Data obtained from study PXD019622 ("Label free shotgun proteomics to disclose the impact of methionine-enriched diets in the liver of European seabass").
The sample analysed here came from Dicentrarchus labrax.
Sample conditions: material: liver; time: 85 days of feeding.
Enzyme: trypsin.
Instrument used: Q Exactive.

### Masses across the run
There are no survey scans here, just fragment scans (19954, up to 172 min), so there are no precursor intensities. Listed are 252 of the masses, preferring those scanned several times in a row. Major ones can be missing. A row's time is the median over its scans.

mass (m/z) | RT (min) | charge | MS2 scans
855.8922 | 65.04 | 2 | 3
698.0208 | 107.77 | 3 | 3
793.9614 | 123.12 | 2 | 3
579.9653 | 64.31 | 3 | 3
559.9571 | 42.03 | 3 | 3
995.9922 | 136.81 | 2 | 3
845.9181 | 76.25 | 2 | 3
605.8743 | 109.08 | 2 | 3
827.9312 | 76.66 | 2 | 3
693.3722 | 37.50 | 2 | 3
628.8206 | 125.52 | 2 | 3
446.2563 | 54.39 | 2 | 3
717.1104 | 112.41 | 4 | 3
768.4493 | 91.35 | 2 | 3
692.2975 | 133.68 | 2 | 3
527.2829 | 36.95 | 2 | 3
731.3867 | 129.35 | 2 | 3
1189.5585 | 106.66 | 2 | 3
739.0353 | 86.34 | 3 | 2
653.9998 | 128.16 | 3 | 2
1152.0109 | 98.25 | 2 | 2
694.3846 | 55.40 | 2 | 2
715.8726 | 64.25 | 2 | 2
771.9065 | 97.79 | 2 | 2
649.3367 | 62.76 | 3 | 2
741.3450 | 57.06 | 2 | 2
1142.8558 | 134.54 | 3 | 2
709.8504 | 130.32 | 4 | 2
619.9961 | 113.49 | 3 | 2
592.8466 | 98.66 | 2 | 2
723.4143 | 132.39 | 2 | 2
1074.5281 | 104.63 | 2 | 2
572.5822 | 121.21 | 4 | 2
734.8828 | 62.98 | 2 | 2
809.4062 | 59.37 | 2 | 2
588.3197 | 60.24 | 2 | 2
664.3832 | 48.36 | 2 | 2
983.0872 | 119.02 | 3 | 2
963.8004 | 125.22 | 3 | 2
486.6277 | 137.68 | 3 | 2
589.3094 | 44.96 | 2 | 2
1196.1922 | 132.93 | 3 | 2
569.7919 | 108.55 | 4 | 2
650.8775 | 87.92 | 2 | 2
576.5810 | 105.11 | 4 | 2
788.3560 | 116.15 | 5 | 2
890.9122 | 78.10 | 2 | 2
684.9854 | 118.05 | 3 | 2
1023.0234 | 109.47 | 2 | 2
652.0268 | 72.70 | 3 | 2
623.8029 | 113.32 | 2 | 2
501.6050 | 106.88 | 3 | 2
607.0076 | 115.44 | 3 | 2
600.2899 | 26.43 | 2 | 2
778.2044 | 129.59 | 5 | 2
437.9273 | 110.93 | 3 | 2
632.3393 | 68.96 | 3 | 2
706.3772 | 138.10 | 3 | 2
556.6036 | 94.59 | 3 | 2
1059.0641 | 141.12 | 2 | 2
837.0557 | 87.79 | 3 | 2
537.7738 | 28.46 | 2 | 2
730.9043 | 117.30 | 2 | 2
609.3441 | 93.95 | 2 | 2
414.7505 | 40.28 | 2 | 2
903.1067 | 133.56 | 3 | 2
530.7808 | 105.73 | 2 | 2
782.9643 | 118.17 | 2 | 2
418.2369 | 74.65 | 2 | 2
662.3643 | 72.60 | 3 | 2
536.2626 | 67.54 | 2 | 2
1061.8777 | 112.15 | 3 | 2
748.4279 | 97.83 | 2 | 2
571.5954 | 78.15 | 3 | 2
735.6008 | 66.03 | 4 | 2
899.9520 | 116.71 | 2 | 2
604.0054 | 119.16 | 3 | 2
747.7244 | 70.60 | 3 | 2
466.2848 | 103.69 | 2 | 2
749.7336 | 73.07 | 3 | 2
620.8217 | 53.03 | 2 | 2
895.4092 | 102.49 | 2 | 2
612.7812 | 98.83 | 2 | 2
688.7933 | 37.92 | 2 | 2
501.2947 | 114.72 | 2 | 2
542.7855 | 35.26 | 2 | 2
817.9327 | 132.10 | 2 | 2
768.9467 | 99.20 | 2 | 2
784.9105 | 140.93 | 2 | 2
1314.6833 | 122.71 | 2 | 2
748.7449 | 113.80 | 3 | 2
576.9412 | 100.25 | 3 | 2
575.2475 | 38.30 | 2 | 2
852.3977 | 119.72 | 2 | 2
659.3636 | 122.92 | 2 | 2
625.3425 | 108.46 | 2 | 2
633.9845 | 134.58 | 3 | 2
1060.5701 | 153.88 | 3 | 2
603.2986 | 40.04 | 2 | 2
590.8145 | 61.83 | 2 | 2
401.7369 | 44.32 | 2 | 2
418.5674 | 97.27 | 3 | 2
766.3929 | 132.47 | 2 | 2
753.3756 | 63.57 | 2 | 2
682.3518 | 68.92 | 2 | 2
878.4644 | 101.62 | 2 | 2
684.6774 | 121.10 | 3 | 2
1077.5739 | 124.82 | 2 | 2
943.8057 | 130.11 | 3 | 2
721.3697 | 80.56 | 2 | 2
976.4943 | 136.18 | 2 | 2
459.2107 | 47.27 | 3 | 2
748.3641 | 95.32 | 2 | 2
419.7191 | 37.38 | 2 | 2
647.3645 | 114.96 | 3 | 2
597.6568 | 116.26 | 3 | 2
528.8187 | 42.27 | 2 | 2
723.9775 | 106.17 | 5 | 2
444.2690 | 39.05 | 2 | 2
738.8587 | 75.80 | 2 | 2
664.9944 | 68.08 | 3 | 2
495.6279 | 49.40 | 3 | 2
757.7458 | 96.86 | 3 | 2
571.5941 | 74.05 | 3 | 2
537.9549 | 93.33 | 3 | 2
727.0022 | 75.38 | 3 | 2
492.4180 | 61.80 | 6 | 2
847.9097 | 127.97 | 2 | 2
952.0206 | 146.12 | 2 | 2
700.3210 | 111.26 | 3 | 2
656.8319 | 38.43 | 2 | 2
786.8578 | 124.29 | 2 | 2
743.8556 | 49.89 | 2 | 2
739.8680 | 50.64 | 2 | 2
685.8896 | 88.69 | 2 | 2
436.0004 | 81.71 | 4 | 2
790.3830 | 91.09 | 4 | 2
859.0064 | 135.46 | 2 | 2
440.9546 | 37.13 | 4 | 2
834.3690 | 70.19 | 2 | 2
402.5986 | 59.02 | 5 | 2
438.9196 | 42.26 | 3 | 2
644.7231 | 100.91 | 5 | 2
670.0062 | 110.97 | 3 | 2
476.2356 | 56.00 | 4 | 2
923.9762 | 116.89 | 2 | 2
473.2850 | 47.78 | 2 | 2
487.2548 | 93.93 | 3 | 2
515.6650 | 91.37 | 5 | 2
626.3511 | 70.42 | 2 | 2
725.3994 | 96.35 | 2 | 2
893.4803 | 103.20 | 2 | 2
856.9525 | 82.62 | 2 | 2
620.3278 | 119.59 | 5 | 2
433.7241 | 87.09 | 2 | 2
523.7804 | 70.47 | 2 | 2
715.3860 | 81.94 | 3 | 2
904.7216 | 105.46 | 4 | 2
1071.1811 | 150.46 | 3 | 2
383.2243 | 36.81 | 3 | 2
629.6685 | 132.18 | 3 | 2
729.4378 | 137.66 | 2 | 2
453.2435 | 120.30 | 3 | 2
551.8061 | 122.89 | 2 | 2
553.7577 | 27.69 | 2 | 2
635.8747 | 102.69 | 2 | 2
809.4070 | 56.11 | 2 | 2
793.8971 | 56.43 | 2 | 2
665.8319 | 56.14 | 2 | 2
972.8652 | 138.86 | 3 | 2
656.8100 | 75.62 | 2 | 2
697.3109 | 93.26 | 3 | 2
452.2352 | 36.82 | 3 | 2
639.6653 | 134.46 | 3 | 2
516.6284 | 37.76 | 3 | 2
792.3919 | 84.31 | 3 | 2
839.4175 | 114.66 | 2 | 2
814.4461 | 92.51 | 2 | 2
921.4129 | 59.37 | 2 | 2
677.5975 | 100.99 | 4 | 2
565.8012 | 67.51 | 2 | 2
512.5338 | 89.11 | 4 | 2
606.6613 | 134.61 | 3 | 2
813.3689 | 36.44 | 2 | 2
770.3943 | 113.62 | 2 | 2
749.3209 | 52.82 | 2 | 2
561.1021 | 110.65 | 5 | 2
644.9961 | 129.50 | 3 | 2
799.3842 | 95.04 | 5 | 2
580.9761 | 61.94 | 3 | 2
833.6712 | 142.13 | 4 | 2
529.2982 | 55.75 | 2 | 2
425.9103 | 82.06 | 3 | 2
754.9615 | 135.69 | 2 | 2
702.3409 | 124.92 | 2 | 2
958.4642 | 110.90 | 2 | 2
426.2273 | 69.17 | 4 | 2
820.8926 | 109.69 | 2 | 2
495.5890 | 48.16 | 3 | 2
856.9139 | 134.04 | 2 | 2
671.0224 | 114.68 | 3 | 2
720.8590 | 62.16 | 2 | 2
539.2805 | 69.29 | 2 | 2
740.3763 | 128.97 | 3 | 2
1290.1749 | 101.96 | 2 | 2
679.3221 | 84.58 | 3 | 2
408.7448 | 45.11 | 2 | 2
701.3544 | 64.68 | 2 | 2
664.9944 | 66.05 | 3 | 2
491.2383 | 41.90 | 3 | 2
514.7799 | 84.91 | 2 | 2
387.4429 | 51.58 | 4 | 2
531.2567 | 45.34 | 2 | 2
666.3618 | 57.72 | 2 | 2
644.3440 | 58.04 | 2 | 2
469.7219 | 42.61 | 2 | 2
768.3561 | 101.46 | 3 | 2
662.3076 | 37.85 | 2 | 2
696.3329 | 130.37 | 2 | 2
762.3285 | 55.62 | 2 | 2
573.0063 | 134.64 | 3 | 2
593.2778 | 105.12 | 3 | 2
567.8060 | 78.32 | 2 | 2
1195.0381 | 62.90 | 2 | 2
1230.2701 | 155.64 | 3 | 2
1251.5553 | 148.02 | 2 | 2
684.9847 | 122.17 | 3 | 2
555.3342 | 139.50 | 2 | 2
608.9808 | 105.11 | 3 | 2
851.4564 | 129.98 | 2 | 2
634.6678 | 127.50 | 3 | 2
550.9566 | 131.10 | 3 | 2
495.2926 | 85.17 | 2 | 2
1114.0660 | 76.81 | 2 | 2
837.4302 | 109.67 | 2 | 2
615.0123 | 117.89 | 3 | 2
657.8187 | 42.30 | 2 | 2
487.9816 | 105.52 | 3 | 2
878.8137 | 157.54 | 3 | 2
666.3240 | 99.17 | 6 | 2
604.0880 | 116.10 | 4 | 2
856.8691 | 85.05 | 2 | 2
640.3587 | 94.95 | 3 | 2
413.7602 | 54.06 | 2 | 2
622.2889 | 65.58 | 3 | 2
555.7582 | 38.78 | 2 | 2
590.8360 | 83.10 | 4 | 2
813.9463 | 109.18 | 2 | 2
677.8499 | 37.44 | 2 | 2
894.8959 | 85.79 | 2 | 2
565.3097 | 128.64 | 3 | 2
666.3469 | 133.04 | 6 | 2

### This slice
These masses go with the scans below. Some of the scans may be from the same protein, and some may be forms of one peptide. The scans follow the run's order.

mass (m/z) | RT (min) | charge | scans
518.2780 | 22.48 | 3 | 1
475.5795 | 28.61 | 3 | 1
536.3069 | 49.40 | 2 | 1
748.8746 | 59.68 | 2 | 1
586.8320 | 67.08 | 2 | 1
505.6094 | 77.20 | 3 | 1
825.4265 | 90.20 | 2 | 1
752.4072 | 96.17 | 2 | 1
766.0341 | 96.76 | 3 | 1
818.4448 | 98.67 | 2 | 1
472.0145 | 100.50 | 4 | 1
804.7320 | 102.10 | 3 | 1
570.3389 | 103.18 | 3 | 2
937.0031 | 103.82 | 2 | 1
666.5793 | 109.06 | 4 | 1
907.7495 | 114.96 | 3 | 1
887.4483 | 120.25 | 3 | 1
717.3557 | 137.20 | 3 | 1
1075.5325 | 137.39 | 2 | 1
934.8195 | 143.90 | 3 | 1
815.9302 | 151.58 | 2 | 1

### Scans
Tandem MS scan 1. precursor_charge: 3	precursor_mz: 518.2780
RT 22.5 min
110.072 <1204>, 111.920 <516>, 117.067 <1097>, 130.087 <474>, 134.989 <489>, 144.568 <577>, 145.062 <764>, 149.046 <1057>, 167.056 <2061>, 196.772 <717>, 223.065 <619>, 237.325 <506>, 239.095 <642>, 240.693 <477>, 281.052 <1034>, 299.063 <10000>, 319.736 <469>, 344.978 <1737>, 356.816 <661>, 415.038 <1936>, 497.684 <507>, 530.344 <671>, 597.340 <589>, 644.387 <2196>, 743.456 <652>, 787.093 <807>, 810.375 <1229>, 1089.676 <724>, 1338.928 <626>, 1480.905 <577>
Proposed sequence: SGGASHAELVNNLRK (probable)
From: Protein-L-isoaspartate(D-aspartate) O-methyltransferase (pcmt, A0A8C4GEX7)
Peak identities: 110.072 [imm(H)], 117.067 [a2], 130.087 [y1-NH3], 145.062 [b2], 530.344 [y4], 597.340 [y10^2+], 644.387 [y5], 743.456 [y6], 810.375 [b9]

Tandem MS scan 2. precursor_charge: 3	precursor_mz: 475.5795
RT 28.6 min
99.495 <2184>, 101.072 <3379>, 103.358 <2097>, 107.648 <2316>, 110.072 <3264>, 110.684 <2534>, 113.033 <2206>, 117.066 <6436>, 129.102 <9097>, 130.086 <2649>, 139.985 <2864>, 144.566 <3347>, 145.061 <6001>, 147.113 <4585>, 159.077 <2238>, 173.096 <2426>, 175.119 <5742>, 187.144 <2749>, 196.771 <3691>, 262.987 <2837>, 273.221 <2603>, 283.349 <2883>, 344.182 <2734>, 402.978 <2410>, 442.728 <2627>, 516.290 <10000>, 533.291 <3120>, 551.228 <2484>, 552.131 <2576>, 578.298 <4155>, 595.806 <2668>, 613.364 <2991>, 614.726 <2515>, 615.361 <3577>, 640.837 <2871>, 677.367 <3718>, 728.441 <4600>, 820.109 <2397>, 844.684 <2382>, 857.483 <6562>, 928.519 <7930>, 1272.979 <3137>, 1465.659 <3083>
Relative to scan 1, the neutral mass is about 128.10 Da lighter. The peaks in common include scan 1's b2. Moved by the same mass, divided by the ion's charge: that scan's y5 to 516.290 (y4 here), y6 to 615.361 (y5 here), y10^2+ to 533.291 (y9^2+ here).
Proposed sequence: SGGASHAELVNNLR (confident)
From: Protein-L-isoaspartate(D-aspartate) O-methyltransferase (pcmt, A0A8C4GEX7)
Peak identities: 110.072 [imm(H)], 117.066 [a2], 145.061 [b2], 175.119 [y1], 516.290 [y4], 533.291 [y9^2+], 615.361 [y5], 640.837 [y12^2+], 728.441 [y6], 857.483 [y7], 928.519 [y8]

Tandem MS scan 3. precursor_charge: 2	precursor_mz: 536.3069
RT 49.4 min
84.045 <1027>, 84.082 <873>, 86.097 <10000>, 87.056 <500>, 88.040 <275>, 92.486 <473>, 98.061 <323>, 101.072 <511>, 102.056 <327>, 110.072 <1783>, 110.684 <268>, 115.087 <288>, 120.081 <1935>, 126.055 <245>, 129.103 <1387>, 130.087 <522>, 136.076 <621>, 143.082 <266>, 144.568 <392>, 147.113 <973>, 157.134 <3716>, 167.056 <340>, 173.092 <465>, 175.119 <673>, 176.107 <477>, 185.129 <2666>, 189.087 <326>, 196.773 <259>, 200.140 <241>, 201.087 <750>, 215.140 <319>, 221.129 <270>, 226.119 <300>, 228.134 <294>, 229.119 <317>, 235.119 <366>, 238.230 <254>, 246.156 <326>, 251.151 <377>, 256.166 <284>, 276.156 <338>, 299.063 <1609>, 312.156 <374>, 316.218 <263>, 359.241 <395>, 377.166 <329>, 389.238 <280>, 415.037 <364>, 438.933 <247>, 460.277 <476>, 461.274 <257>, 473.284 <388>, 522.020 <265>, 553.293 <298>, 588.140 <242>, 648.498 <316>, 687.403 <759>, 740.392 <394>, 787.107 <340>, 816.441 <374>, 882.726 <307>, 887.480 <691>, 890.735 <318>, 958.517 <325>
Proposed sequence: LAAEVQALEK (confident)
From: KN motif and ankyrin repeat domains 1a (kank1a, A0A8C4NVT8)
Peak identities: 84.045 [imm(E-H2O)], 84.082 [imm(K-NH3)], 86.097 [imm(L/I)], 101.072 [imm(Q)], 102.056 [imm(E)], 115.087 [int(AA-CO)], 129.103 [y1-H2O], 130.087 [y1-NH3], 143.082 [int(AA)], 147.113 [y1], 157.134 [a2], 173.092 [int(AE-CO)], 185.129 [b2], 200.140 [int(VQ-CO)], 201.087 [int(AE)], 228.134 [int(VQ)], 229.119 [int(EV)], 256.166 [b3], 276.156 [y2], 389.238 [y3], 460.277 [y4], 687.403 [y6], 816.441 [y7], 887.480 [y8], 958.517 [y9]

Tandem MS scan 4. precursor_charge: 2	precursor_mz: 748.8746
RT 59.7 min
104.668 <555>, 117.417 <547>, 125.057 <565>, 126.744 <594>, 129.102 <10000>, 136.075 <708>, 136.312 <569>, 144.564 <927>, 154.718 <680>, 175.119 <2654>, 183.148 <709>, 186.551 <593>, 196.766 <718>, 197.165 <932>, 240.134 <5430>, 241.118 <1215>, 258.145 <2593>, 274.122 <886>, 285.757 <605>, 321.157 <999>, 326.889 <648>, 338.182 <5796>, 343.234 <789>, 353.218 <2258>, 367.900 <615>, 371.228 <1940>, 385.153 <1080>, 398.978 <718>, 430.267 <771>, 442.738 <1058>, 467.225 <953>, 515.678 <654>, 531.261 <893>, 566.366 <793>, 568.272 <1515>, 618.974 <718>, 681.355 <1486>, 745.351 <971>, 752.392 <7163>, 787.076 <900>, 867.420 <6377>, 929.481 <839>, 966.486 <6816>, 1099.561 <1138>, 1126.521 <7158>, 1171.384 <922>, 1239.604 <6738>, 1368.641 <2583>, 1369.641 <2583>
Proposed sequence: KELC[+57.0215]VDAITEYR (confident)
From: Histamine N-methyltransferase (LOC127366064, A0A8C4NUR8)
Peak identities: 136.075 [imm(Y)], 175.119 [y1], 240.134 [b2-H2O], 241.118 [b2-NH3], 258.145 [b2], 274.122 [int(LC[+57.0215])], 321.157 [y2-NH3], 338.182 [y2], 343.234 [a3], 353.218 [b3-H2O], 371.228 [b3], 467.225 [y3], 531.261 [b4], 568.272 [y4], 681.355 [y5], 745.351 [b6], 752.392 [y6], 867.420 [y7], 929.481 [b8], 966.486 [y8], 1126.521 [y9], 1239.604 [y10], 1368.641 [y11], 1369.641 [y11 13C]

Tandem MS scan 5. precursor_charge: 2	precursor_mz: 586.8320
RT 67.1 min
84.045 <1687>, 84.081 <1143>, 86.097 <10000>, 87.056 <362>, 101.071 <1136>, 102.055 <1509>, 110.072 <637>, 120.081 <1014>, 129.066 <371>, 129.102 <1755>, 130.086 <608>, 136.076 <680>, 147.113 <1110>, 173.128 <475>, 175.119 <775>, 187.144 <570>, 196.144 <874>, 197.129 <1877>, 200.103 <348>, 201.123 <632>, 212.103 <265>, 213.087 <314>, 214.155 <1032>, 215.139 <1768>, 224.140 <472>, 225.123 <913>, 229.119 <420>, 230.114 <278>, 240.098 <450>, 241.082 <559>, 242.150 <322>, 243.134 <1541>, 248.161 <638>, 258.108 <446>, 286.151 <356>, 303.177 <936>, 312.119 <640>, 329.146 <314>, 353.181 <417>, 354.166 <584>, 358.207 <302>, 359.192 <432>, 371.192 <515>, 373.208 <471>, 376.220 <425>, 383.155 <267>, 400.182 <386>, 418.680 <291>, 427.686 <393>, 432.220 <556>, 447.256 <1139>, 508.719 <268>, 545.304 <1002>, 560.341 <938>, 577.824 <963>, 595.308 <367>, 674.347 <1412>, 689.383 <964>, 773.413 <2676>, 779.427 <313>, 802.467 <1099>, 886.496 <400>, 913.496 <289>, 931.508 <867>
Proposed sequence: QLELELAQTK (confident)
From: Rab-GAP TBC domain-containing protein (rabgap1l, A0A8C4HNZ1)
Peak identities: 84.045 [imm(E-H2O)], 84.081 [imm(K-NH3)], 86.097 [imm(L/I)], 101.071 [a1], 102.055 [imm(E)], 129.102 [y1-H2O], 130.086 [y1-NH3], 147.113 [y1], 200.103 [int(AQ)], 212.103 [int(QT-H2O)], 214.155 [a2], 215.139 [int(LE-CO)], 224.140 [b2-H2O], 225.123 [b2-NH3], 230.114 [int(QT)], 242.150 [b2], 243.134 [int(LE)], 248.161 [y2], 353.181 [b3-H2O], 354.166 [b3-NH3], 358.207 [y3-H2O], 359.192 [y3-NH3], 371.192 [b3], 376.220 [y3], 447.256 [y4], 560.341 [y5], 577.824 [prec-H2O^2+], 595.308 [b5-H2O], 689.383 [y6], 779.427 [b7-H2O], 802.467 [y7], 913.496 [y8-H2O], 931.508 [y8]

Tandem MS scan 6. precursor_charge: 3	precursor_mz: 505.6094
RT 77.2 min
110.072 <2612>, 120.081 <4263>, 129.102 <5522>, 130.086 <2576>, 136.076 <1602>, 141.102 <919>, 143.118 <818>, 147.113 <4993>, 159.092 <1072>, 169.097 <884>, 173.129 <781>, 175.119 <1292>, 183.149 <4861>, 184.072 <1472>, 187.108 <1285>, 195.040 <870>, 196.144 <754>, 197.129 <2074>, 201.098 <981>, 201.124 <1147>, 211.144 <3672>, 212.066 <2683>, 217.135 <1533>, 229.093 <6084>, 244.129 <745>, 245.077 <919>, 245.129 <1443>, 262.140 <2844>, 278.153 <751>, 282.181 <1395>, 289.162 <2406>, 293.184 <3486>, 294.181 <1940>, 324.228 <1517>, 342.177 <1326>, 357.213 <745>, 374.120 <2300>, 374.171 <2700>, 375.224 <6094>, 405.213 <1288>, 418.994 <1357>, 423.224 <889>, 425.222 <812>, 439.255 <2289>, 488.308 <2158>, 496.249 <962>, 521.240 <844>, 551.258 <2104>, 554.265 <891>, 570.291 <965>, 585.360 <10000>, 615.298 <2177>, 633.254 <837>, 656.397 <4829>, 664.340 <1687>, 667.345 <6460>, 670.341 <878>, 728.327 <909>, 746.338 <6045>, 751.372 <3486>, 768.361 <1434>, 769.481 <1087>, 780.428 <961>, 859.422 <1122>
Proposed sequence: LKDEEMIAPILDK (confident)
From: Obg like ATPase 1 (A0A8C4EGE8)
Peak identities: 129.102 [y1-H2O], 130.086 [y1-NH3], 147.113 [y1], 244.129 [y2-H2O], 262.140 [y2], 282.181 [int(IAP)], 293.184 [y5^2+], 324.228 [int(PIL)], 357.213 [b3], 374.120 [int(DEE)], 374.171 [int(EMI)], 375.224 [y3], 439.255 [int(PILD)], 488.308 [y4], 585.360 [y5], 615.298 [b5], 656.397 [y6], 728.327 [b6-H2O], 746.338 [b6], 769.481 [y7], 859.422 [b7]
Likely co-fragmented peptide: NNIPFEFK, charge 2, m/z 504.76; its peaks: 229.093 [b2], 294.181 [y2], 342.177 [b3], 423.224 [y3], 570.291 [y4], 667.345 [y5], 780.428 [y6]

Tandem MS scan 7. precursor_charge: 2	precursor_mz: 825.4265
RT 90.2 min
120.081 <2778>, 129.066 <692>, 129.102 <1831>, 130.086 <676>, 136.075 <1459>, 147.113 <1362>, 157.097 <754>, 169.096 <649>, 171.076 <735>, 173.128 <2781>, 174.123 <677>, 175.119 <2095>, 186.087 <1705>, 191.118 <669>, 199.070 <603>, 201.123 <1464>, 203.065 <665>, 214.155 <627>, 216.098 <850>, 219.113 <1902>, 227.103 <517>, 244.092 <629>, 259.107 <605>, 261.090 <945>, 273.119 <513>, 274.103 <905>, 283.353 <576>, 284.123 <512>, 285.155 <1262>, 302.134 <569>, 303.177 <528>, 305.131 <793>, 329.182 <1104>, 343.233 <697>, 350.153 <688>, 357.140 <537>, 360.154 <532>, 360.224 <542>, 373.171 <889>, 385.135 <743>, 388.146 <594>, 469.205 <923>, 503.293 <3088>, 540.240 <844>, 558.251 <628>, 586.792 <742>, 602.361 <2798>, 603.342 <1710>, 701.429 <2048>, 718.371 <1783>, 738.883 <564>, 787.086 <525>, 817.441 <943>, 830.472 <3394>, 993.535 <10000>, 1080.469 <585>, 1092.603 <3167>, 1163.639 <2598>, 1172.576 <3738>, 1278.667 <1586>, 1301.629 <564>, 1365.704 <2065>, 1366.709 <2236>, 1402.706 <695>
Proposed sequence: VGQSDAVYEVVSLQR (confident)
From: Rab-GAP TBC domain-containing protein (rabgap1l, A0A8C4HNZ1)
Peak identities: 129.102 [a2], 136.075 [imm(Y)], 157.097 [b2], 173.128 [int(SL-CO)], 175.119 [y1], 186.087 [int(GQ)], 201.123 [int(SL)], 203.065 [int(SD)], 216.098 [int(QS)], 273.119 [int(GQS)], 274.103 [int(SDA)], 285.155 [b3], 303.177 [y2], 329.182 [int(SLQ)], 373.171 [int(SDAV)], 388.146 [int(GQSD)], 469.205 [b5-H2O], 503.293 [y4], 540.240 [b6-H2O], 558.251 [b6], 602.361 [y5], 701.429 [y6], 830.472 [y7], 993.535 [y8], 1092.603 [y9], 1163.639 [y10], 1278.667 [y11], 1365.704 [y12], 1366.709 [y12 13C]

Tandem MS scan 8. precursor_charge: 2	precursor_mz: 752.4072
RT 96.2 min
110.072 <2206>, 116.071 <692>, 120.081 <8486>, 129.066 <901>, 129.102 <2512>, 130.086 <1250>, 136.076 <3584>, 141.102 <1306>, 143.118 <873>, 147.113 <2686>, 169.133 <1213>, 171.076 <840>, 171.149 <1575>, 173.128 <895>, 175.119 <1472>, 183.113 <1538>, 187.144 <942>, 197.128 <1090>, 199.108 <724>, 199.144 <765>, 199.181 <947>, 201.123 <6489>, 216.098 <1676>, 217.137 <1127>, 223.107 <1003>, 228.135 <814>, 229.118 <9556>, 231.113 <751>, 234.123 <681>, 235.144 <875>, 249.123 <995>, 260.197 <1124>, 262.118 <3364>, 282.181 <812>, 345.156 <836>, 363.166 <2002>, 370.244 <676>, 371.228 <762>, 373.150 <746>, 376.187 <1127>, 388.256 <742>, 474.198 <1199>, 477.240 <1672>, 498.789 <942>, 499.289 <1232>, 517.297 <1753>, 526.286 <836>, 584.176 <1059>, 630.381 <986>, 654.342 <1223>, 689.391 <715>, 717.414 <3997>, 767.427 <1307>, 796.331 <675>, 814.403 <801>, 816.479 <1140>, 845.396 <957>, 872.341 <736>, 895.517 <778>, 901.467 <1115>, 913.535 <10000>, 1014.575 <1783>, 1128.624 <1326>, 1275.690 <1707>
Proposed sequence: VEFNTPVSLEQIK (confident)
From: Beta-1,4-galactosyltransferase (b4galt1l, A0A8C4DKJ8)
Peak identities: 120.081 [imm(F)], 129.102 [y1-H2O], 130.086 [y1-NH3], 147.113 [y1], 169.133 [int(PV-CO)], 197.128 [int(PV)], 199.108 [int(TP)], 201.123 [a2], 216.098 [int(NT)], 229.118 [b2], 234.123 [int(FN-CO)], 260.197 [y2], 262.118 [int(FN)], 345.156 [int(FNT-H2O)], 363.166 [int(FNT)], 370.244 [y3-H2O], 371.228 [y3-NH3], 376.187 [b3], 388.256 [y3], 498.789 [y9-H2O^2+], 499.289 [y4-H2O], 517.297 [y4], 526.286 [int(PVSLE)], 630.381 [y5], 654.342 [int(PVSLEQ)], 717.414 [y6], 816.479 [y7], 895.517 [y8-H2O], 913.535 [y8], 1014.575 [y9], 1128.624 [y10], 1275.690 [y11]

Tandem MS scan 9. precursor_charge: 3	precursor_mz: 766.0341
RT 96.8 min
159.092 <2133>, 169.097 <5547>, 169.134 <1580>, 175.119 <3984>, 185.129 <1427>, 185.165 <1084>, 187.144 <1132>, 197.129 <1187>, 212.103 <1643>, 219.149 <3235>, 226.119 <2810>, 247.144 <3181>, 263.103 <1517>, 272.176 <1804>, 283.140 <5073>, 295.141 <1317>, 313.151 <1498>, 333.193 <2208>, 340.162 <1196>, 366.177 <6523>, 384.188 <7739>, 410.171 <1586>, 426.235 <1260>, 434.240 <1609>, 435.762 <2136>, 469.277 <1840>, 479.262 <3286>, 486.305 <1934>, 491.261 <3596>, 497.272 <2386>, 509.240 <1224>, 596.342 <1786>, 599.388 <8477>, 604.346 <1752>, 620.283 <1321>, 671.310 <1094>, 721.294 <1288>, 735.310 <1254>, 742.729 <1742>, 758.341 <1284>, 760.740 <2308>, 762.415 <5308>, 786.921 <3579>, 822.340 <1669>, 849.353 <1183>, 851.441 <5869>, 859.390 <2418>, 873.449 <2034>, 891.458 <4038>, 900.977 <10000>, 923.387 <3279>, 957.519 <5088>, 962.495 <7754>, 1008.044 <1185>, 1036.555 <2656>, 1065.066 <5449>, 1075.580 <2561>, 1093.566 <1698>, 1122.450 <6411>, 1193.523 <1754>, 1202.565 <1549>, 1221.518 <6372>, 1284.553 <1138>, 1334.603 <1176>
Proposed sequence: FDYTGHGASEGVLAEGTIGTWK (confident)
From: Palmitoyl-protein thioesterase ABHD10, mitochondrial (A0A8P4KE15)
Peak identities: 159.092 [imm(W)], 263.103 [b2], 333.193 [y2], 434.240 [y3], 491.261 [y4], 604.346 [y5], 721.294 [b6], 762.415 [y7], 849.353 [b8], 873.449 [y8-H2O], 891.458 [y8], 962.495 [y9], 1075.580 [y10], 1122.450 [b11], 1193.523 [a12], 1221.518 [b12], 1334.603 [b13]

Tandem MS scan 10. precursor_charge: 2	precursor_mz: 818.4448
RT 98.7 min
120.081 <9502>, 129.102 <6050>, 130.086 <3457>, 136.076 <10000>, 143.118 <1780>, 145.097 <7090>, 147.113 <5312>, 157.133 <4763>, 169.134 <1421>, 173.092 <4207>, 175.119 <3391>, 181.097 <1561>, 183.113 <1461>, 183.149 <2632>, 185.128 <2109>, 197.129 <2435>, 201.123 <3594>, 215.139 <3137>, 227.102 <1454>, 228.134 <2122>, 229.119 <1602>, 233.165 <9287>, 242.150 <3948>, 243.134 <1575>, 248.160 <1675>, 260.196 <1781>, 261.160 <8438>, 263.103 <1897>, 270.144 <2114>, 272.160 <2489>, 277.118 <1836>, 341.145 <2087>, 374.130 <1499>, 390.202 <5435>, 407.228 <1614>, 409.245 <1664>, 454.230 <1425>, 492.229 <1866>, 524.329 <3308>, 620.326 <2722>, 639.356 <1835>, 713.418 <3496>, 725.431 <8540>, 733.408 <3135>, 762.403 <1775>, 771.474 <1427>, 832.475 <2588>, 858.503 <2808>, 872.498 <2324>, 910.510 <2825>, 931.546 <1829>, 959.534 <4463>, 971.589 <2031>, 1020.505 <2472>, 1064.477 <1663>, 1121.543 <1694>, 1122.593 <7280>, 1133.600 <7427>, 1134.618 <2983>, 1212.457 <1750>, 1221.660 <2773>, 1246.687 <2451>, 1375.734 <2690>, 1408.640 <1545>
Proposed sequence: LFEISDVVLKDETK (confident)
From: Elongation factor 1-beta (farsb, A0A8C4H412)
Peak identities: 120.081 [imm(F)], 129.102 [y1-H2O], 130.086 [y1-NH3], 147.113 [y1], 233.165 [a2], 248.160 [y2], 261.160 [b2], 390.202 [b3], 492.229 [y4], 620.326 [y5], 733.408 [y6], 832.475 [y7], 931.546 [y8], 1133.600 [y10], 1246.687 [y11], 1375.734 [y12]

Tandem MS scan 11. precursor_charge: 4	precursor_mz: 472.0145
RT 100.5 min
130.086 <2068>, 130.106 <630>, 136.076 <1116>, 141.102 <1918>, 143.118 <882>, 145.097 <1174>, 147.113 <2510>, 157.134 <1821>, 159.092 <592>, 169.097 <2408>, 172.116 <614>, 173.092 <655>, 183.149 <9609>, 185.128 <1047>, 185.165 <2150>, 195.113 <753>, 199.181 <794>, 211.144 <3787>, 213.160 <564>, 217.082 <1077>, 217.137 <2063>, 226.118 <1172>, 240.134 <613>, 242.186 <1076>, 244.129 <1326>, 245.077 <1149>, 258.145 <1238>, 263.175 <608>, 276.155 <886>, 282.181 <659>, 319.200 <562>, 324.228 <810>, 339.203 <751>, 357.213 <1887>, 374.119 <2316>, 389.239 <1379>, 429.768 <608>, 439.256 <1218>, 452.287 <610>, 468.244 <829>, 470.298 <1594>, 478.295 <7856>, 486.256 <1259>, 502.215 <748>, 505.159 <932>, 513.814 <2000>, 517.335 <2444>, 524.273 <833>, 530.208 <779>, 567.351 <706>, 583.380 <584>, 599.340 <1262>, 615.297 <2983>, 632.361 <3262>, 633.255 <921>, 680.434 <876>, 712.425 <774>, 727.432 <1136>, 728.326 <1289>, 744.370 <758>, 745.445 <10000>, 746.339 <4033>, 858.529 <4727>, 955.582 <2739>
Relative to scan 6, this peptide measures about 370.22 Da heavier. Recurring here: that scan's b3, b5, b6 and y1. Moved by the same mass, divided by the ion's charge: scan 6's y2 to 632.361 (y5 here), y3 to 745.445 (y6 here), y4 to 858.529 (y7 here), y5 to 955.582 (y8 here), y5^2+ to 478.295 (y8^2+ here).
Proposed sequence: LKDEEMIAPILDKLEK (confident)
From: Obg like ATPase 1 (A0A8C4EGE8)
Peak identities: 130.086 [y1-NH3], 141.102 [int(AP-CO)], 147.113 [y1], 157.134 [int(IA-CO)], 169.097 [int(AP)], 183.149 [int(PI-CO)], 185.128 [int(IA)], 211.144 [int(PI)], 217.082 [int(DE-CO)], 242.186 [b2], 244.129 [int(KD)], 245.077 [int(DE)], 258.145 [y2-H2O], 276.155 [y2], 282.181 [int(IAP)], 319.200 [y8^3+], 324.228 [int(PIL)], 339.203 [b3-H2O], 357.213 [b3], 374.119 [int(DEE)], 389.239 [y3], 429.768 [y7^2+], 439.256 [int(PILD)], 468.244 [b4-H2O], 470.298 [int(ILDK)], 478.295 [y8^2+], 486.256 [b4], 502.215 [int(KDEE)], 505.159 [int(DEEM)], 513.814 [y9^2+], 517.335 [y4], 567.351 [int(PILDK)], 615.297 [b5], 632.361 [y5], 680.434 [int(PILDKL)], 727.432 [y6-H2O], 728.326 [b6-H2O], 745.445 [y6], 746.339 [b6], 858.529 [y7], 955.582 [y8]

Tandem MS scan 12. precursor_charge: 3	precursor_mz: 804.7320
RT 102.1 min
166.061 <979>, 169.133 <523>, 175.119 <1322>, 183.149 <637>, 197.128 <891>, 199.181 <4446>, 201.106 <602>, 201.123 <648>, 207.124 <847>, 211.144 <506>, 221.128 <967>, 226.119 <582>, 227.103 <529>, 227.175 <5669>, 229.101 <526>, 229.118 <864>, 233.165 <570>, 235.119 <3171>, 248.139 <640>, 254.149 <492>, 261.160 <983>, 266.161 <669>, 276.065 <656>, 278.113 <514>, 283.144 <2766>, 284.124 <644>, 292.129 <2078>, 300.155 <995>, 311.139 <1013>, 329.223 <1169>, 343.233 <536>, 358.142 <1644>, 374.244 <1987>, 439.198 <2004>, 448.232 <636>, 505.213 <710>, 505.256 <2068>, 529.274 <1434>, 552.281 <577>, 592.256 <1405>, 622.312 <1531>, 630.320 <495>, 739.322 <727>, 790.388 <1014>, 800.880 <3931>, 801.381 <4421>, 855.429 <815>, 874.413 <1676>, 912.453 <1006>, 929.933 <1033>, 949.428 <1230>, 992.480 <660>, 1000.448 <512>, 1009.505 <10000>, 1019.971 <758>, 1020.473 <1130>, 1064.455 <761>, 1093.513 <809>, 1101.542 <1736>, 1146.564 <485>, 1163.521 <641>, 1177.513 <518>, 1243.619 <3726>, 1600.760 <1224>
Proposed sequence: ILFYQFPMEPHPGPQTPQER (confident)
From: Transmembrane protein 97 (tmem97, A0A8P4GI13)
Peak identities: 175.119 [y1], 199.181 [a2], 201.106 [int(PM-CO)], 207.124 [int(PH-CO)], 226.119 [int(PQ)], 227.103 [int(EP)], 227.175 [b2], 229.101 [int(PM)], 233.165 [int(LF-CO)], 235.119 [int(PH)], 261.160 [int(LF)], 283.144 [int(FY-CO)], 292.129 [int(YQ)], 311.139 [int(FY)], 358.142 [int(PME)], 374.244 [b3], 439.198 [int(FYQ)], 505.213 [int(FPME)], 505.256 [y9^2+], 529.274 [y4], 552.281 [int(LFYQ)], 592.256 [int(PMEPH)], 622.312 [y11^2+], 630.320 [y5], 800.880 [y14^2+], 801.381 [y14^2+ 13C], 855.429 [y7], 874.413 [y15^2+], 912.453 [y8], 929.933 [y16-NH3^2+], 992.480 [y9-NH3], 1009.505 [y9], 1019.971 [y17^2+], 1020.473 [y17^2+ 13C], 1093.513 [y18^2+], 1146.564 [y10], 1243.619 [y11], 1600.760 [y14]

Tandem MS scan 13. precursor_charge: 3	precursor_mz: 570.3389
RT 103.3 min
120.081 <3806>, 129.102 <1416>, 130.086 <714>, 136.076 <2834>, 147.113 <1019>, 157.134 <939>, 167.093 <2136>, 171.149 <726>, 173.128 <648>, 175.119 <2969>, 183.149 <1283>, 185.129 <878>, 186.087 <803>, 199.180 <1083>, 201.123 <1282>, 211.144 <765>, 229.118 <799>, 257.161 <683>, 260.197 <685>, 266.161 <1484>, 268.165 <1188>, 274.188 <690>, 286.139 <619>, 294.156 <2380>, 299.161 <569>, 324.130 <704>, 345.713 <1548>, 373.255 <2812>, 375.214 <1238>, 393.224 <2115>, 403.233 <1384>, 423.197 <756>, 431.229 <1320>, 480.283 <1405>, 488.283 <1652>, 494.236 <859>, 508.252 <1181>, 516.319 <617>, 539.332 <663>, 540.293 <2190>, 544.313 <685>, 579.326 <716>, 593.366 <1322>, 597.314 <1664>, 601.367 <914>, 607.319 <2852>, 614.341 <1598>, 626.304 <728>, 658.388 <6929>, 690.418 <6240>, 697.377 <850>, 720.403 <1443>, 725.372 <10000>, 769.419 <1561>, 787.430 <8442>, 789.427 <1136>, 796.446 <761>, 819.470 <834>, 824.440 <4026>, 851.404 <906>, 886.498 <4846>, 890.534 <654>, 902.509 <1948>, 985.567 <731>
Proposed sequence: IAADHVIVTVPLGYLK (confident)
From: Amine oxidase domain-containing protein (A0A8C4GF14)
Peak identities: 129.102 [y1-H2O], 130.086 [y1-NH3], 136.076 [imm(Y)], 147.113 [y1], 157.134 [a2], 185.129 [b2], 260.197 [y2], 268.165 [int(PLG)], 324.130 [int(ADH)], 345.713 [y6^2+], 423.197 [int(ADHV)], 431.229 [int(PLGY)], 480.283 [y4], 508.252 [b5], 544.313 [int(PLGYL)], 579.326 [a6], 593.366 [y5], 607.319 [b6], 690.418 [y6], 720.403 [b7], 819.470 [b8], 890.534 [y8], 902.509 [b9-H2O]

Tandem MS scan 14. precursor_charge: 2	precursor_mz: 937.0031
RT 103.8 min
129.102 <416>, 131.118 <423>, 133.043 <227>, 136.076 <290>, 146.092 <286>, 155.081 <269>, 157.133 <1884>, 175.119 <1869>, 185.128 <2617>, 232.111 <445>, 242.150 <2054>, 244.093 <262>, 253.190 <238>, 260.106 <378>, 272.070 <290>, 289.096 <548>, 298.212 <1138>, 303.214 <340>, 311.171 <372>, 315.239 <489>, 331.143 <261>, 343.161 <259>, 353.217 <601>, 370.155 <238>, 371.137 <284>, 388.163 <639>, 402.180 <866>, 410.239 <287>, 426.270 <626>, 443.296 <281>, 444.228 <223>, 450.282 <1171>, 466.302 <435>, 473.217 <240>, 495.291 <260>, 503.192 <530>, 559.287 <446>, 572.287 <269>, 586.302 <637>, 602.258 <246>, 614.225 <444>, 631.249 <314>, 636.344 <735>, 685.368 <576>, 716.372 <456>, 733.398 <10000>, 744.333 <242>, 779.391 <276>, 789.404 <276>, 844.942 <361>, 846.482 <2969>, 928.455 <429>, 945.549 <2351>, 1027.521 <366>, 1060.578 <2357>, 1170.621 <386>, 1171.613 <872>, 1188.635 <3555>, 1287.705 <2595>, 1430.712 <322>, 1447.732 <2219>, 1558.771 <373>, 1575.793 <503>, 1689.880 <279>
Proposed sequence: AILQC[+57.0215]VQDVLPGEFKR (confident)
From: Histamine N-methyltransferase (LOC127366064, A0A8C4NUR8)
Peak identities: 133.043 [imm(C(cam))], 155.081 [int(PG)], 157.133 [a2], 175.119 [y1], 185.128 [b2], 232.111 [int(C[+57.0215]V-CO)], 242.150 [int(LQ)], 244.093 [int(QD)], 260.106 [int(C[+57.0215]V)], 289.096 [int(QC[+57.0215])], 298.212 [b3], 303.214 [y2], 343.161 [int(VQD)], 388.163 [int(QC[+57.0215]V)], 402.180 [int(LQC[+57.0215])], 426.270 [b4], 450.282 [y3], 503.192 [int(C[+57.0215]VQD)], 559.287 [int(PGEFK)], 586.302 [b5], 636.344 [y5], 685.368 [b6], 716.372 [y6-NH3], 733.398 [y6], 779.391 [y13-H2O^2+], 844.942 [y14^2+], 846.482 [y7], 928.455 [b8], 945.549 [y8], 1027.521 [b9], 1060.578 [y9], 1170.621 [y10-H2O], 1171.613 [y10-NH3], 1188.635 [y10], 1287.705 [y11], 1430.712 [y12-NH3], 1447.732 [y12], 1558.771 [y13-NH3], 1575.793 [y13]

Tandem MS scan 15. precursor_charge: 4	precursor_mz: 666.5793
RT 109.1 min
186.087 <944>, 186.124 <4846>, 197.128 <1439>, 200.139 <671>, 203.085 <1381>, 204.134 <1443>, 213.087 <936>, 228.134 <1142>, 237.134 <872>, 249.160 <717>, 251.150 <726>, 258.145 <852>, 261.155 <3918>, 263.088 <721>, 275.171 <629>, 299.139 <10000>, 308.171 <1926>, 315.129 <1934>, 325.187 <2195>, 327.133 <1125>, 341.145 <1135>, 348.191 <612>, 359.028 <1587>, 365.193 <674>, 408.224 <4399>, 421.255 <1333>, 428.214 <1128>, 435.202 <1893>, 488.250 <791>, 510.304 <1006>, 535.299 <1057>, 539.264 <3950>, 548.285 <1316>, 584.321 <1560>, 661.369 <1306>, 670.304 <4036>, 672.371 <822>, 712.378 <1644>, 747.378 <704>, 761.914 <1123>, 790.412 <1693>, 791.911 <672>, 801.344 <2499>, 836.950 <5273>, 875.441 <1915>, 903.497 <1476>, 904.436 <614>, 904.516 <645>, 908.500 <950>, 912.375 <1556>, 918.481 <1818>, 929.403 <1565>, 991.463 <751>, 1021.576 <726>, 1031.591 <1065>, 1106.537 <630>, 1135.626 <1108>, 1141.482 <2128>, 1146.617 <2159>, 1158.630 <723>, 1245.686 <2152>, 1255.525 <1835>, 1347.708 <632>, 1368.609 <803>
Proposed sequence: AMGKPVQYIAVHINPDQMMMFGGK (confident)
From: Macrophage migration inhibitory factor (mif, E1UJ68)
Peak identities: 186.124 [y2-H2O], 203.085 [b2], 204.134 [y2], 261.155 [y3], 308.171 [int(AVH)], 325.187 [int(PVQ)], 341.145 [int(PDQ)], 348.191 [int(YIA)], 365.193 [int(HIN)], 408.224 [y4], 421.255 [int(IAVH)], 488.250 [int(PVQY)], 539.264 [y5], 584.321 [b6], 670.304 [y6], 672.371 [int(PVQYIA)], 712.378 [b7], 761.914 [b14^2+], 801.344 [y7], 875.441 [b8], 912.375 [y8-NH3], 929.403 [y8], 1141.482 [y10], 1158.630 [b11], 1255.525 [y11], 1368.609 [y12]

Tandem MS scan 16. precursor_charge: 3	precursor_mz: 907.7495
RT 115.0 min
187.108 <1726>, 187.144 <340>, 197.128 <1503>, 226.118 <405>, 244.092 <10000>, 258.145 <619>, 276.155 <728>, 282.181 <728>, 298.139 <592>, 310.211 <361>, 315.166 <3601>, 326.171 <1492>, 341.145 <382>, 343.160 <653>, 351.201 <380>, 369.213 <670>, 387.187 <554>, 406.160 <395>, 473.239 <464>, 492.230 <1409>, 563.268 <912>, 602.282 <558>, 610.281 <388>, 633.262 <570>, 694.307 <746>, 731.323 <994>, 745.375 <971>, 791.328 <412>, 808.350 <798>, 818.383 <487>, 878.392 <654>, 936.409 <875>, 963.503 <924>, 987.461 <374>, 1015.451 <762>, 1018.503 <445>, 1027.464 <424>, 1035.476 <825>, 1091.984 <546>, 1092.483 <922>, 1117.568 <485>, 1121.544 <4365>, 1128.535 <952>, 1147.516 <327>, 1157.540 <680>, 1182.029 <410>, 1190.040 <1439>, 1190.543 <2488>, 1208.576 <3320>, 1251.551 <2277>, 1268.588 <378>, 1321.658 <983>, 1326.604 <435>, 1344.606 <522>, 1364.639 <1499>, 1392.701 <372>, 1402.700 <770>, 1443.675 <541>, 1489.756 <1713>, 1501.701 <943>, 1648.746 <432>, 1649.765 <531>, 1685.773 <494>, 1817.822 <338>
Proposed sequence: AGDVPVEFEEFHLSEVQNMASEEK (confident)
From: Isocitrate dehydrogenase [NAD] subunit, mitochondrial (IDH3B, E6ZG05)
Peak identities: 244.092 [b3], 258.145 [y2-H2O], 276.155 [y2], 315.166 [a4], 326.171 [int(PVE)], 343.160 [b4], 387.187 [y3-H2O], 406.160 [int(EFE)], 473.239 [int(PVEF)], 492.230 [y4], 563.268 [y5], 602.282 [int(PVEFE)], 694.307 [y6], 731.323 [int(PVEFEE)], 791.328 [y7-NH3], 808.350 [y7], 936.409 [y8], 1027.464 [y17^2+], 1035.476 [y9], 1091.984 [y18^2+], 1092.483 [y18^2+ 13C], 1190.040 [y20^2+], 1190.543 [y20^2+ 13C], 1251.551 [y11], 1364.639 [y12], 1501.701 [y13]

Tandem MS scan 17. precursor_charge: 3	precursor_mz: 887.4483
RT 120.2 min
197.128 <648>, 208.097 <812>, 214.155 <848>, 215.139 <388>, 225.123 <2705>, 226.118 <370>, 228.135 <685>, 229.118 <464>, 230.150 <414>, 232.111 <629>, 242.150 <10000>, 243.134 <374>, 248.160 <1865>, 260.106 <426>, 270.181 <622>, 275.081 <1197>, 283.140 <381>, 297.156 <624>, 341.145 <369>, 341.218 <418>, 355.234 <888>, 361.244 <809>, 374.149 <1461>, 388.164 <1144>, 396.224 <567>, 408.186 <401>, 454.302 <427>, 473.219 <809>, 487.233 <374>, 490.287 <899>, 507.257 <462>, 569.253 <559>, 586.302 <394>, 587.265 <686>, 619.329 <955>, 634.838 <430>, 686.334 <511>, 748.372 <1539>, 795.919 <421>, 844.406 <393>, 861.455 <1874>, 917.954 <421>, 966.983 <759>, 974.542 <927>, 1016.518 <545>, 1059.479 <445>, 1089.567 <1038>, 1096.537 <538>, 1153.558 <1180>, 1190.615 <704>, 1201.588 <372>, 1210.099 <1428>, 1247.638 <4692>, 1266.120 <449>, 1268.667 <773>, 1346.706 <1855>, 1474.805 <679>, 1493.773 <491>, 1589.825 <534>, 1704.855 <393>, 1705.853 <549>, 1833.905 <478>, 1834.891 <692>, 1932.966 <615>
Proposed sequence: LQINC[+57.0215]VVEDDKVGTDILEEEITK (confident)
From: Eukaryotic translation elongation factor 1 delta a (guanine nucleotide exchange protein) (eef1da, A0A8C4HKS0)
Peak identities: 197.128 [int(IT-H2O)], 214.155 [a2], 215.139 [int(IT)], 225.123 [b2-NH3], 228.135 [int(IN)], 229.118 [int(VE)], 230.150 [y2-H2O], 232.111 [int(C[+57.0215]V-CO)], 242.150 [b2], 243.134 [int(LE)], 248.160 [y2], 260.106 [int(C[+57.0215]V)], 275.081 [int(NC[+57.0215])], 355.234 [b3], 361.244 [y3], 374.149 [int(NC[+57.0215]V)], 388.164 [int(INC[+57.0215])], 473.219 [int(NC[+57.0215]VV)], 487.233 [int(INC[+57.0215]V)], 490.287 [y4], 619.329 [y5], 748.372 [y6], 861.455 [y7], 966.983 [y17^2+], 974.542 [y8], 1016.518 [y18^2+], 1089.567 [y9], 1096.537 [y19^2+], 1153.558 [y20^2+], 1190.615 [y10], 1201.588 [y21-NH3^2+], 1210.099 [y21^2+], 1247.638 [y11], 1346.706 [y12], 1474.805 [y13], 1589.825 [y14], 1704.855 [y15], 1705.853 [y15 13C], 1833.905 [y16], 1932.966 [y17]

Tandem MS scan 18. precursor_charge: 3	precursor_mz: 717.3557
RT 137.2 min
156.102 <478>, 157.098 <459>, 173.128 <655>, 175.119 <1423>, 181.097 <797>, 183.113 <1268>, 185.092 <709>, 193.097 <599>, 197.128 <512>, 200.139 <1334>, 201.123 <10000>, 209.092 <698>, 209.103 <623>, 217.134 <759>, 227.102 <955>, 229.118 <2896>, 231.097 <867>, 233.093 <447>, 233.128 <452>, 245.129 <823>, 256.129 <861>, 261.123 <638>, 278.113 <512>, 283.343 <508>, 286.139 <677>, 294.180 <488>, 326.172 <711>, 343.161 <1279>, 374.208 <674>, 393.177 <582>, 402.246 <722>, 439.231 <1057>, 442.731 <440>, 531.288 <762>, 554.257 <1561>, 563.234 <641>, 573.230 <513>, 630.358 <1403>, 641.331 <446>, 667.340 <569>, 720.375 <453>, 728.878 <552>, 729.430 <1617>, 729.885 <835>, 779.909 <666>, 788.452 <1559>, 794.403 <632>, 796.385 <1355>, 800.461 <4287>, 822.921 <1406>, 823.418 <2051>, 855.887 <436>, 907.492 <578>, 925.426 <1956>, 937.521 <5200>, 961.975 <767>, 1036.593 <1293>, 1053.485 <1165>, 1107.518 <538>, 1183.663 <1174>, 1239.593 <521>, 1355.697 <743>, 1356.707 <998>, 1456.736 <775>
Proposed sequence: DLGGYSTTGDFVHAVVENLR (confident)
From: Isocitrate dehydrogenase [NAD] subunit, mitochondrial (IDH3B, E6ZG05)
Peak identities: 175.119 [y1], 201.123 [a2], 209.103 [int(HA)], 229.118 [b2], 278.113 [int(GGY)], 286.139 [b3], 343.161 [b4], 402.246 [y3], 531.288 [y4], 630.358 [y5], 641.331 [y11-NH3^2+], 728.878 [y13^2+], 729.430 [y6], 800.461 [y7], 822.921 [y15^2+], 823.418 [y15^2+ 13C], 937.521 [y8], 1036.593 [y9], 1183.663 [y10], 1355.697 [y12], 1356.707 [y12 13C]

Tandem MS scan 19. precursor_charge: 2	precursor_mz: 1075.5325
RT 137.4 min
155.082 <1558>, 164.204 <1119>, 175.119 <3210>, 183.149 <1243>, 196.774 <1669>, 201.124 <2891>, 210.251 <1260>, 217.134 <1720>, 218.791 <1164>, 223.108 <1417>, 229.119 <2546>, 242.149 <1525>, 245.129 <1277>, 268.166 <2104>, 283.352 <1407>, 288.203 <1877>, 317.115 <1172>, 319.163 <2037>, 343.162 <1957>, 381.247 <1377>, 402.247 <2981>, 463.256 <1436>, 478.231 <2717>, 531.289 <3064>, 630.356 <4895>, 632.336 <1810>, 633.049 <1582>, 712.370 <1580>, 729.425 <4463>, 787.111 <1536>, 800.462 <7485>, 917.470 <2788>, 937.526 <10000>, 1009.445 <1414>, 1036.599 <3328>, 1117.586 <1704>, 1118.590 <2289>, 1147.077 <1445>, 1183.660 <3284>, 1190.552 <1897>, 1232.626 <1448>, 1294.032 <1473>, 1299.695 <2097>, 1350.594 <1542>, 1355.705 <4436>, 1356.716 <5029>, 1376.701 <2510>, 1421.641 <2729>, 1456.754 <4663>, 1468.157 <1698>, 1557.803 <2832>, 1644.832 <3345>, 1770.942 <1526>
The same neutral mass as scan 18, at another charge and at about the same time. Shared peaks include that scan's y4, y5, y6, y7, y8, y9, y10 and y12.
Proposed sequence: DLGGYSTTGDFVHAVVENLR (confident)
From: Isocitrate dehydrogenase [NAD] subunit, mitochondrial (IDH3B, E6ZG05)
Peak identities: 175.119 [y1], 201.124 [a2], 229.119 [b2], 288.203 [y2], 343.162 [b4], 402.247 [y3], 531.289 [y4], 630.356 [y5], 729.425 [y6], 800.462 [y7], 937.526 [y8], 1036.599 [y9], 1183.660 [y10], 1350.594 [b13], 1355.705 [y12], 1356.716 [y12 13C], 1421.641 [b14], 1456.754 [y13], 1557.803 [y14], 1644.832 [y15]

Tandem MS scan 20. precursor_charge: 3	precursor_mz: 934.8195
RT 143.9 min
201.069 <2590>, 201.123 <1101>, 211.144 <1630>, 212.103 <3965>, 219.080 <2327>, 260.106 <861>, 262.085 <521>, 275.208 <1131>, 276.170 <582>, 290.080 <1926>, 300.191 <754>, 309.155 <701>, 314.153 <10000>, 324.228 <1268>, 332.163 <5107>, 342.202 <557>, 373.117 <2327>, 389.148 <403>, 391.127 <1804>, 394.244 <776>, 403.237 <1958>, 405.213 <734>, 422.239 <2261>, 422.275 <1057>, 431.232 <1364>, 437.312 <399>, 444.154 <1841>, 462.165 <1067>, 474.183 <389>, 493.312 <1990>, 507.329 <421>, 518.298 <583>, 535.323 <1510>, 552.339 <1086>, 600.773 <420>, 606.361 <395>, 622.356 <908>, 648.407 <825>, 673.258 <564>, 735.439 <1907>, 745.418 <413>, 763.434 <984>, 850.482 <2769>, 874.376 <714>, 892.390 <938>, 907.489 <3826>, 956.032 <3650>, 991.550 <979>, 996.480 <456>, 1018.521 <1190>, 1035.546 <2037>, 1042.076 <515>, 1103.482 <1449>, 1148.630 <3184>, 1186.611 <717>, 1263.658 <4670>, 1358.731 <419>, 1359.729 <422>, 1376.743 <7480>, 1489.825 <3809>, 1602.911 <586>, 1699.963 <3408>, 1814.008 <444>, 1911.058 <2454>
Proposed sequence: MSLVC[+57.0215]ETAPNPLILDLQGDLEAFKK (confident)
From: Rho GDP-dissociation inhibitor 1 (A0A8P4G2K6)
Peak identities: 201.069 [b2-H2O], 201.123 [int(SL)], 211.144 [int(PL)], 212.103 [int(PN)], 219.080 [b2], 260.106 [int(VC[+57.0215])], 262.085 [int(C[+57.0215]E-CO)], 275.208 [y2], 276.170 [int(FK)], 290.080 [int(C[+57.0215]E)], 300.191 [int(SLV)], 309.155 [int(PNP)], 314.153 [b3-H2O], 324.228 [int(PLI)], 332.163 [b3], 342.202 [int(ILD)], 373.117 [int(C[+57.0215]ET-H2O)], 389.148 [int(VC[+57.0215]E)], 391.127 [int(C[+57.0215]ET)], 403.237 [a4], 422.239 [int(PNPL)], 422.275 [y3], 431.232 [b4], 437.312 [int(PLIL)], 462.165 [int(C[+57.0215]ETA)], 493.312 [y4], 535.323 [int(PNPLI)], 552.339 [int(PLILD)], 622.356 [y5], 648.407 [int(PNPLIL)], 735.439 [y6], 745.418 [y13^2+], 874.376 [b8-H2O], 892.390 [b8], 907.489 [y8], 956.032 [y17^2+], 991.550 [y18^2+], 1018.521 [y9-NH3], 1035.546 [y9], 1042.076 [y19^2+], 1103.482 [b10], 1148.630 [y10], 1186.611 [y21^2+], 1263.658 [y11], 1358.731 [y12-H2O], 1359.729 [y12-H2O 13C], 1376.743 [y12], 1489.825 [y13], 1602.911 [y14], 1699.963 [y15], 1814.008 [y16], 1911.058 [y17]

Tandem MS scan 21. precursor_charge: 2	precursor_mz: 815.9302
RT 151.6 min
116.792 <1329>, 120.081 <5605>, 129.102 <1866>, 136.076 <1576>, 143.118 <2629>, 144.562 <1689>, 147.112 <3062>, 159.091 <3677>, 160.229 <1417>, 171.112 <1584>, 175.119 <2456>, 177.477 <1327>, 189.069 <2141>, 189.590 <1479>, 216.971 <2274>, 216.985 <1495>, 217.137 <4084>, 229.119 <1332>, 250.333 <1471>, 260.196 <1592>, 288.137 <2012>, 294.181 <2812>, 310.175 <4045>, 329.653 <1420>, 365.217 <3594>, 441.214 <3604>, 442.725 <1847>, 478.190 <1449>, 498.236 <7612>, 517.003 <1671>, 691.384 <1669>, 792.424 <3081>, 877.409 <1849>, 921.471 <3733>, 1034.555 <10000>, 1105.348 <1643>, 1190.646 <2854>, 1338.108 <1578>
Proposed sequence: [-17.0265]-QVVMGVLETMNSVIK (confident)
From: Importin 4 (A0A8C4E1N5)
Peak identities: 129.102 [y1-H2O], 147.112 [y1], 189.069 [int(MG)], 260.196 [y2], 288.137 [int(VMG)], 310.175 [b3], 441.214 [b4], 498.236 [b5], 691.384 [y6], 792.424 [y7], 921.471 [y8], 1034.555 [y9], 1190.646 [y11]

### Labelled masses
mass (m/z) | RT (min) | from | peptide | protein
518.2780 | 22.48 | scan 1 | SGGASHAELVNNLRK | pcmt
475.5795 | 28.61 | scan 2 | SGGASHAELVNNLR | pcmt
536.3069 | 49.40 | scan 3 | LAAEVQALEK | kank1a
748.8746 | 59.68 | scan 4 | KELC[+57.0215]VDAITEYR | Histamine N-methyltransferase (A0A8C4NUR8)
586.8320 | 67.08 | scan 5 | QLELELAQTK | rabgap1l
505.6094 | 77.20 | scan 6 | LKDEEMIAPILDK | Obg like ATPase 1 (A0A8C4EGE8)
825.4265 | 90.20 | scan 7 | VGQSDAVYEVVSLQR | rabgap1l
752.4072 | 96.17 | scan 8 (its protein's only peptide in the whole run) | VEFNTPVSLEQIK | b4galt1l (rests on one peptide)
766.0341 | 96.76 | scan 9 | FDYTGHGASEGVLAEGTIGTWK | Palmitoyl-protein thioesterase ABHD10, mitochondrial (A0A8P4KE15)
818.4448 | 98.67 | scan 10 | LFEISDVVLKDETK | farsb
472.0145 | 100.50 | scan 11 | LKDEEMIAPILDKLEK | Obg like ATPase 1 (A0A8C4EGE8)
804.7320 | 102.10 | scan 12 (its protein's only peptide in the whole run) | ILFYQFPMEPHPGPQTPQER | tmem97 (rests on one peptide)
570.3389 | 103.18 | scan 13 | IAADHVIVTVPLGYLK | Amine oxidase domain-containing protein (A0A8C4GF14)
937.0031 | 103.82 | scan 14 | AILQC[+57.0215]VQDVLPGEFKR | Histamine N-methyltransferase (A0A8C4NUR8)
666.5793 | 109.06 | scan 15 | AMGKPVQYIAVHINPDQMMMFGGK | mif
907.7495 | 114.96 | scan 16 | AGDVPVEFEEFHLSEVQNMASEEK | IDH3B
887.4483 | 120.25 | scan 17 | LQINC[+57.0215]VVEDDKVGTDILEEEITK | eef1da
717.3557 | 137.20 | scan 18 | DLGGYSTTGDFVHAVVENLR | IDH3B
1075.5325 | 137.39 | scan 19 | DLGGYSTTGDFVHAVVENLR | IDH3B
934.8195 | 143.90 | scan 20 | MSLVC[+57.0215]ETAPNPLILDLQGDLEAFKK | Rho GDP-dissociation inhibitor 1 (A0A8P4G2K6)
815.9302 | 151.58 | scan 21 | [-17.0265]-QVVMGVLETMNSVIK | Importin 4 (A0A8C4E1N5)

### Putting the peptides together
- Scans 1 and 2: 2 peptides of Protein-L-isoaspartate(D-aspartate) O-methyltransferase (pcmt, A0A8C4GEX7). These scans cover residues 67-81 of its 290 residues.
- Scans 4 and 14: 2 peptides of Histamine N-methyltransferase (LOC127366064, A0A8C4NUR8). These scans cover residues 30-45 and 187-198 of its 290 residues.
- Scans 5 and 7: 2 peptides of Rab-GAP TBC domain-containing protein (rabgap1l, A0A8C4HNZ1). These scans cover residues 417-431 and 948-957 of its 1019 residues.
- Scans 6 and 11: 2 peptides of Obg like ATPase 1 (A0A8C4EGE8). These scans cover residues 153-168 of its 369 residues.
- Scans 16, 18 and 19: 2 peptides of Isocitrate dehydrogenase [NAD] subunit, mitochondrial (IDH3B, E6ZG05). These scans cover residues 73-96 and 362-381 of its 386 residues.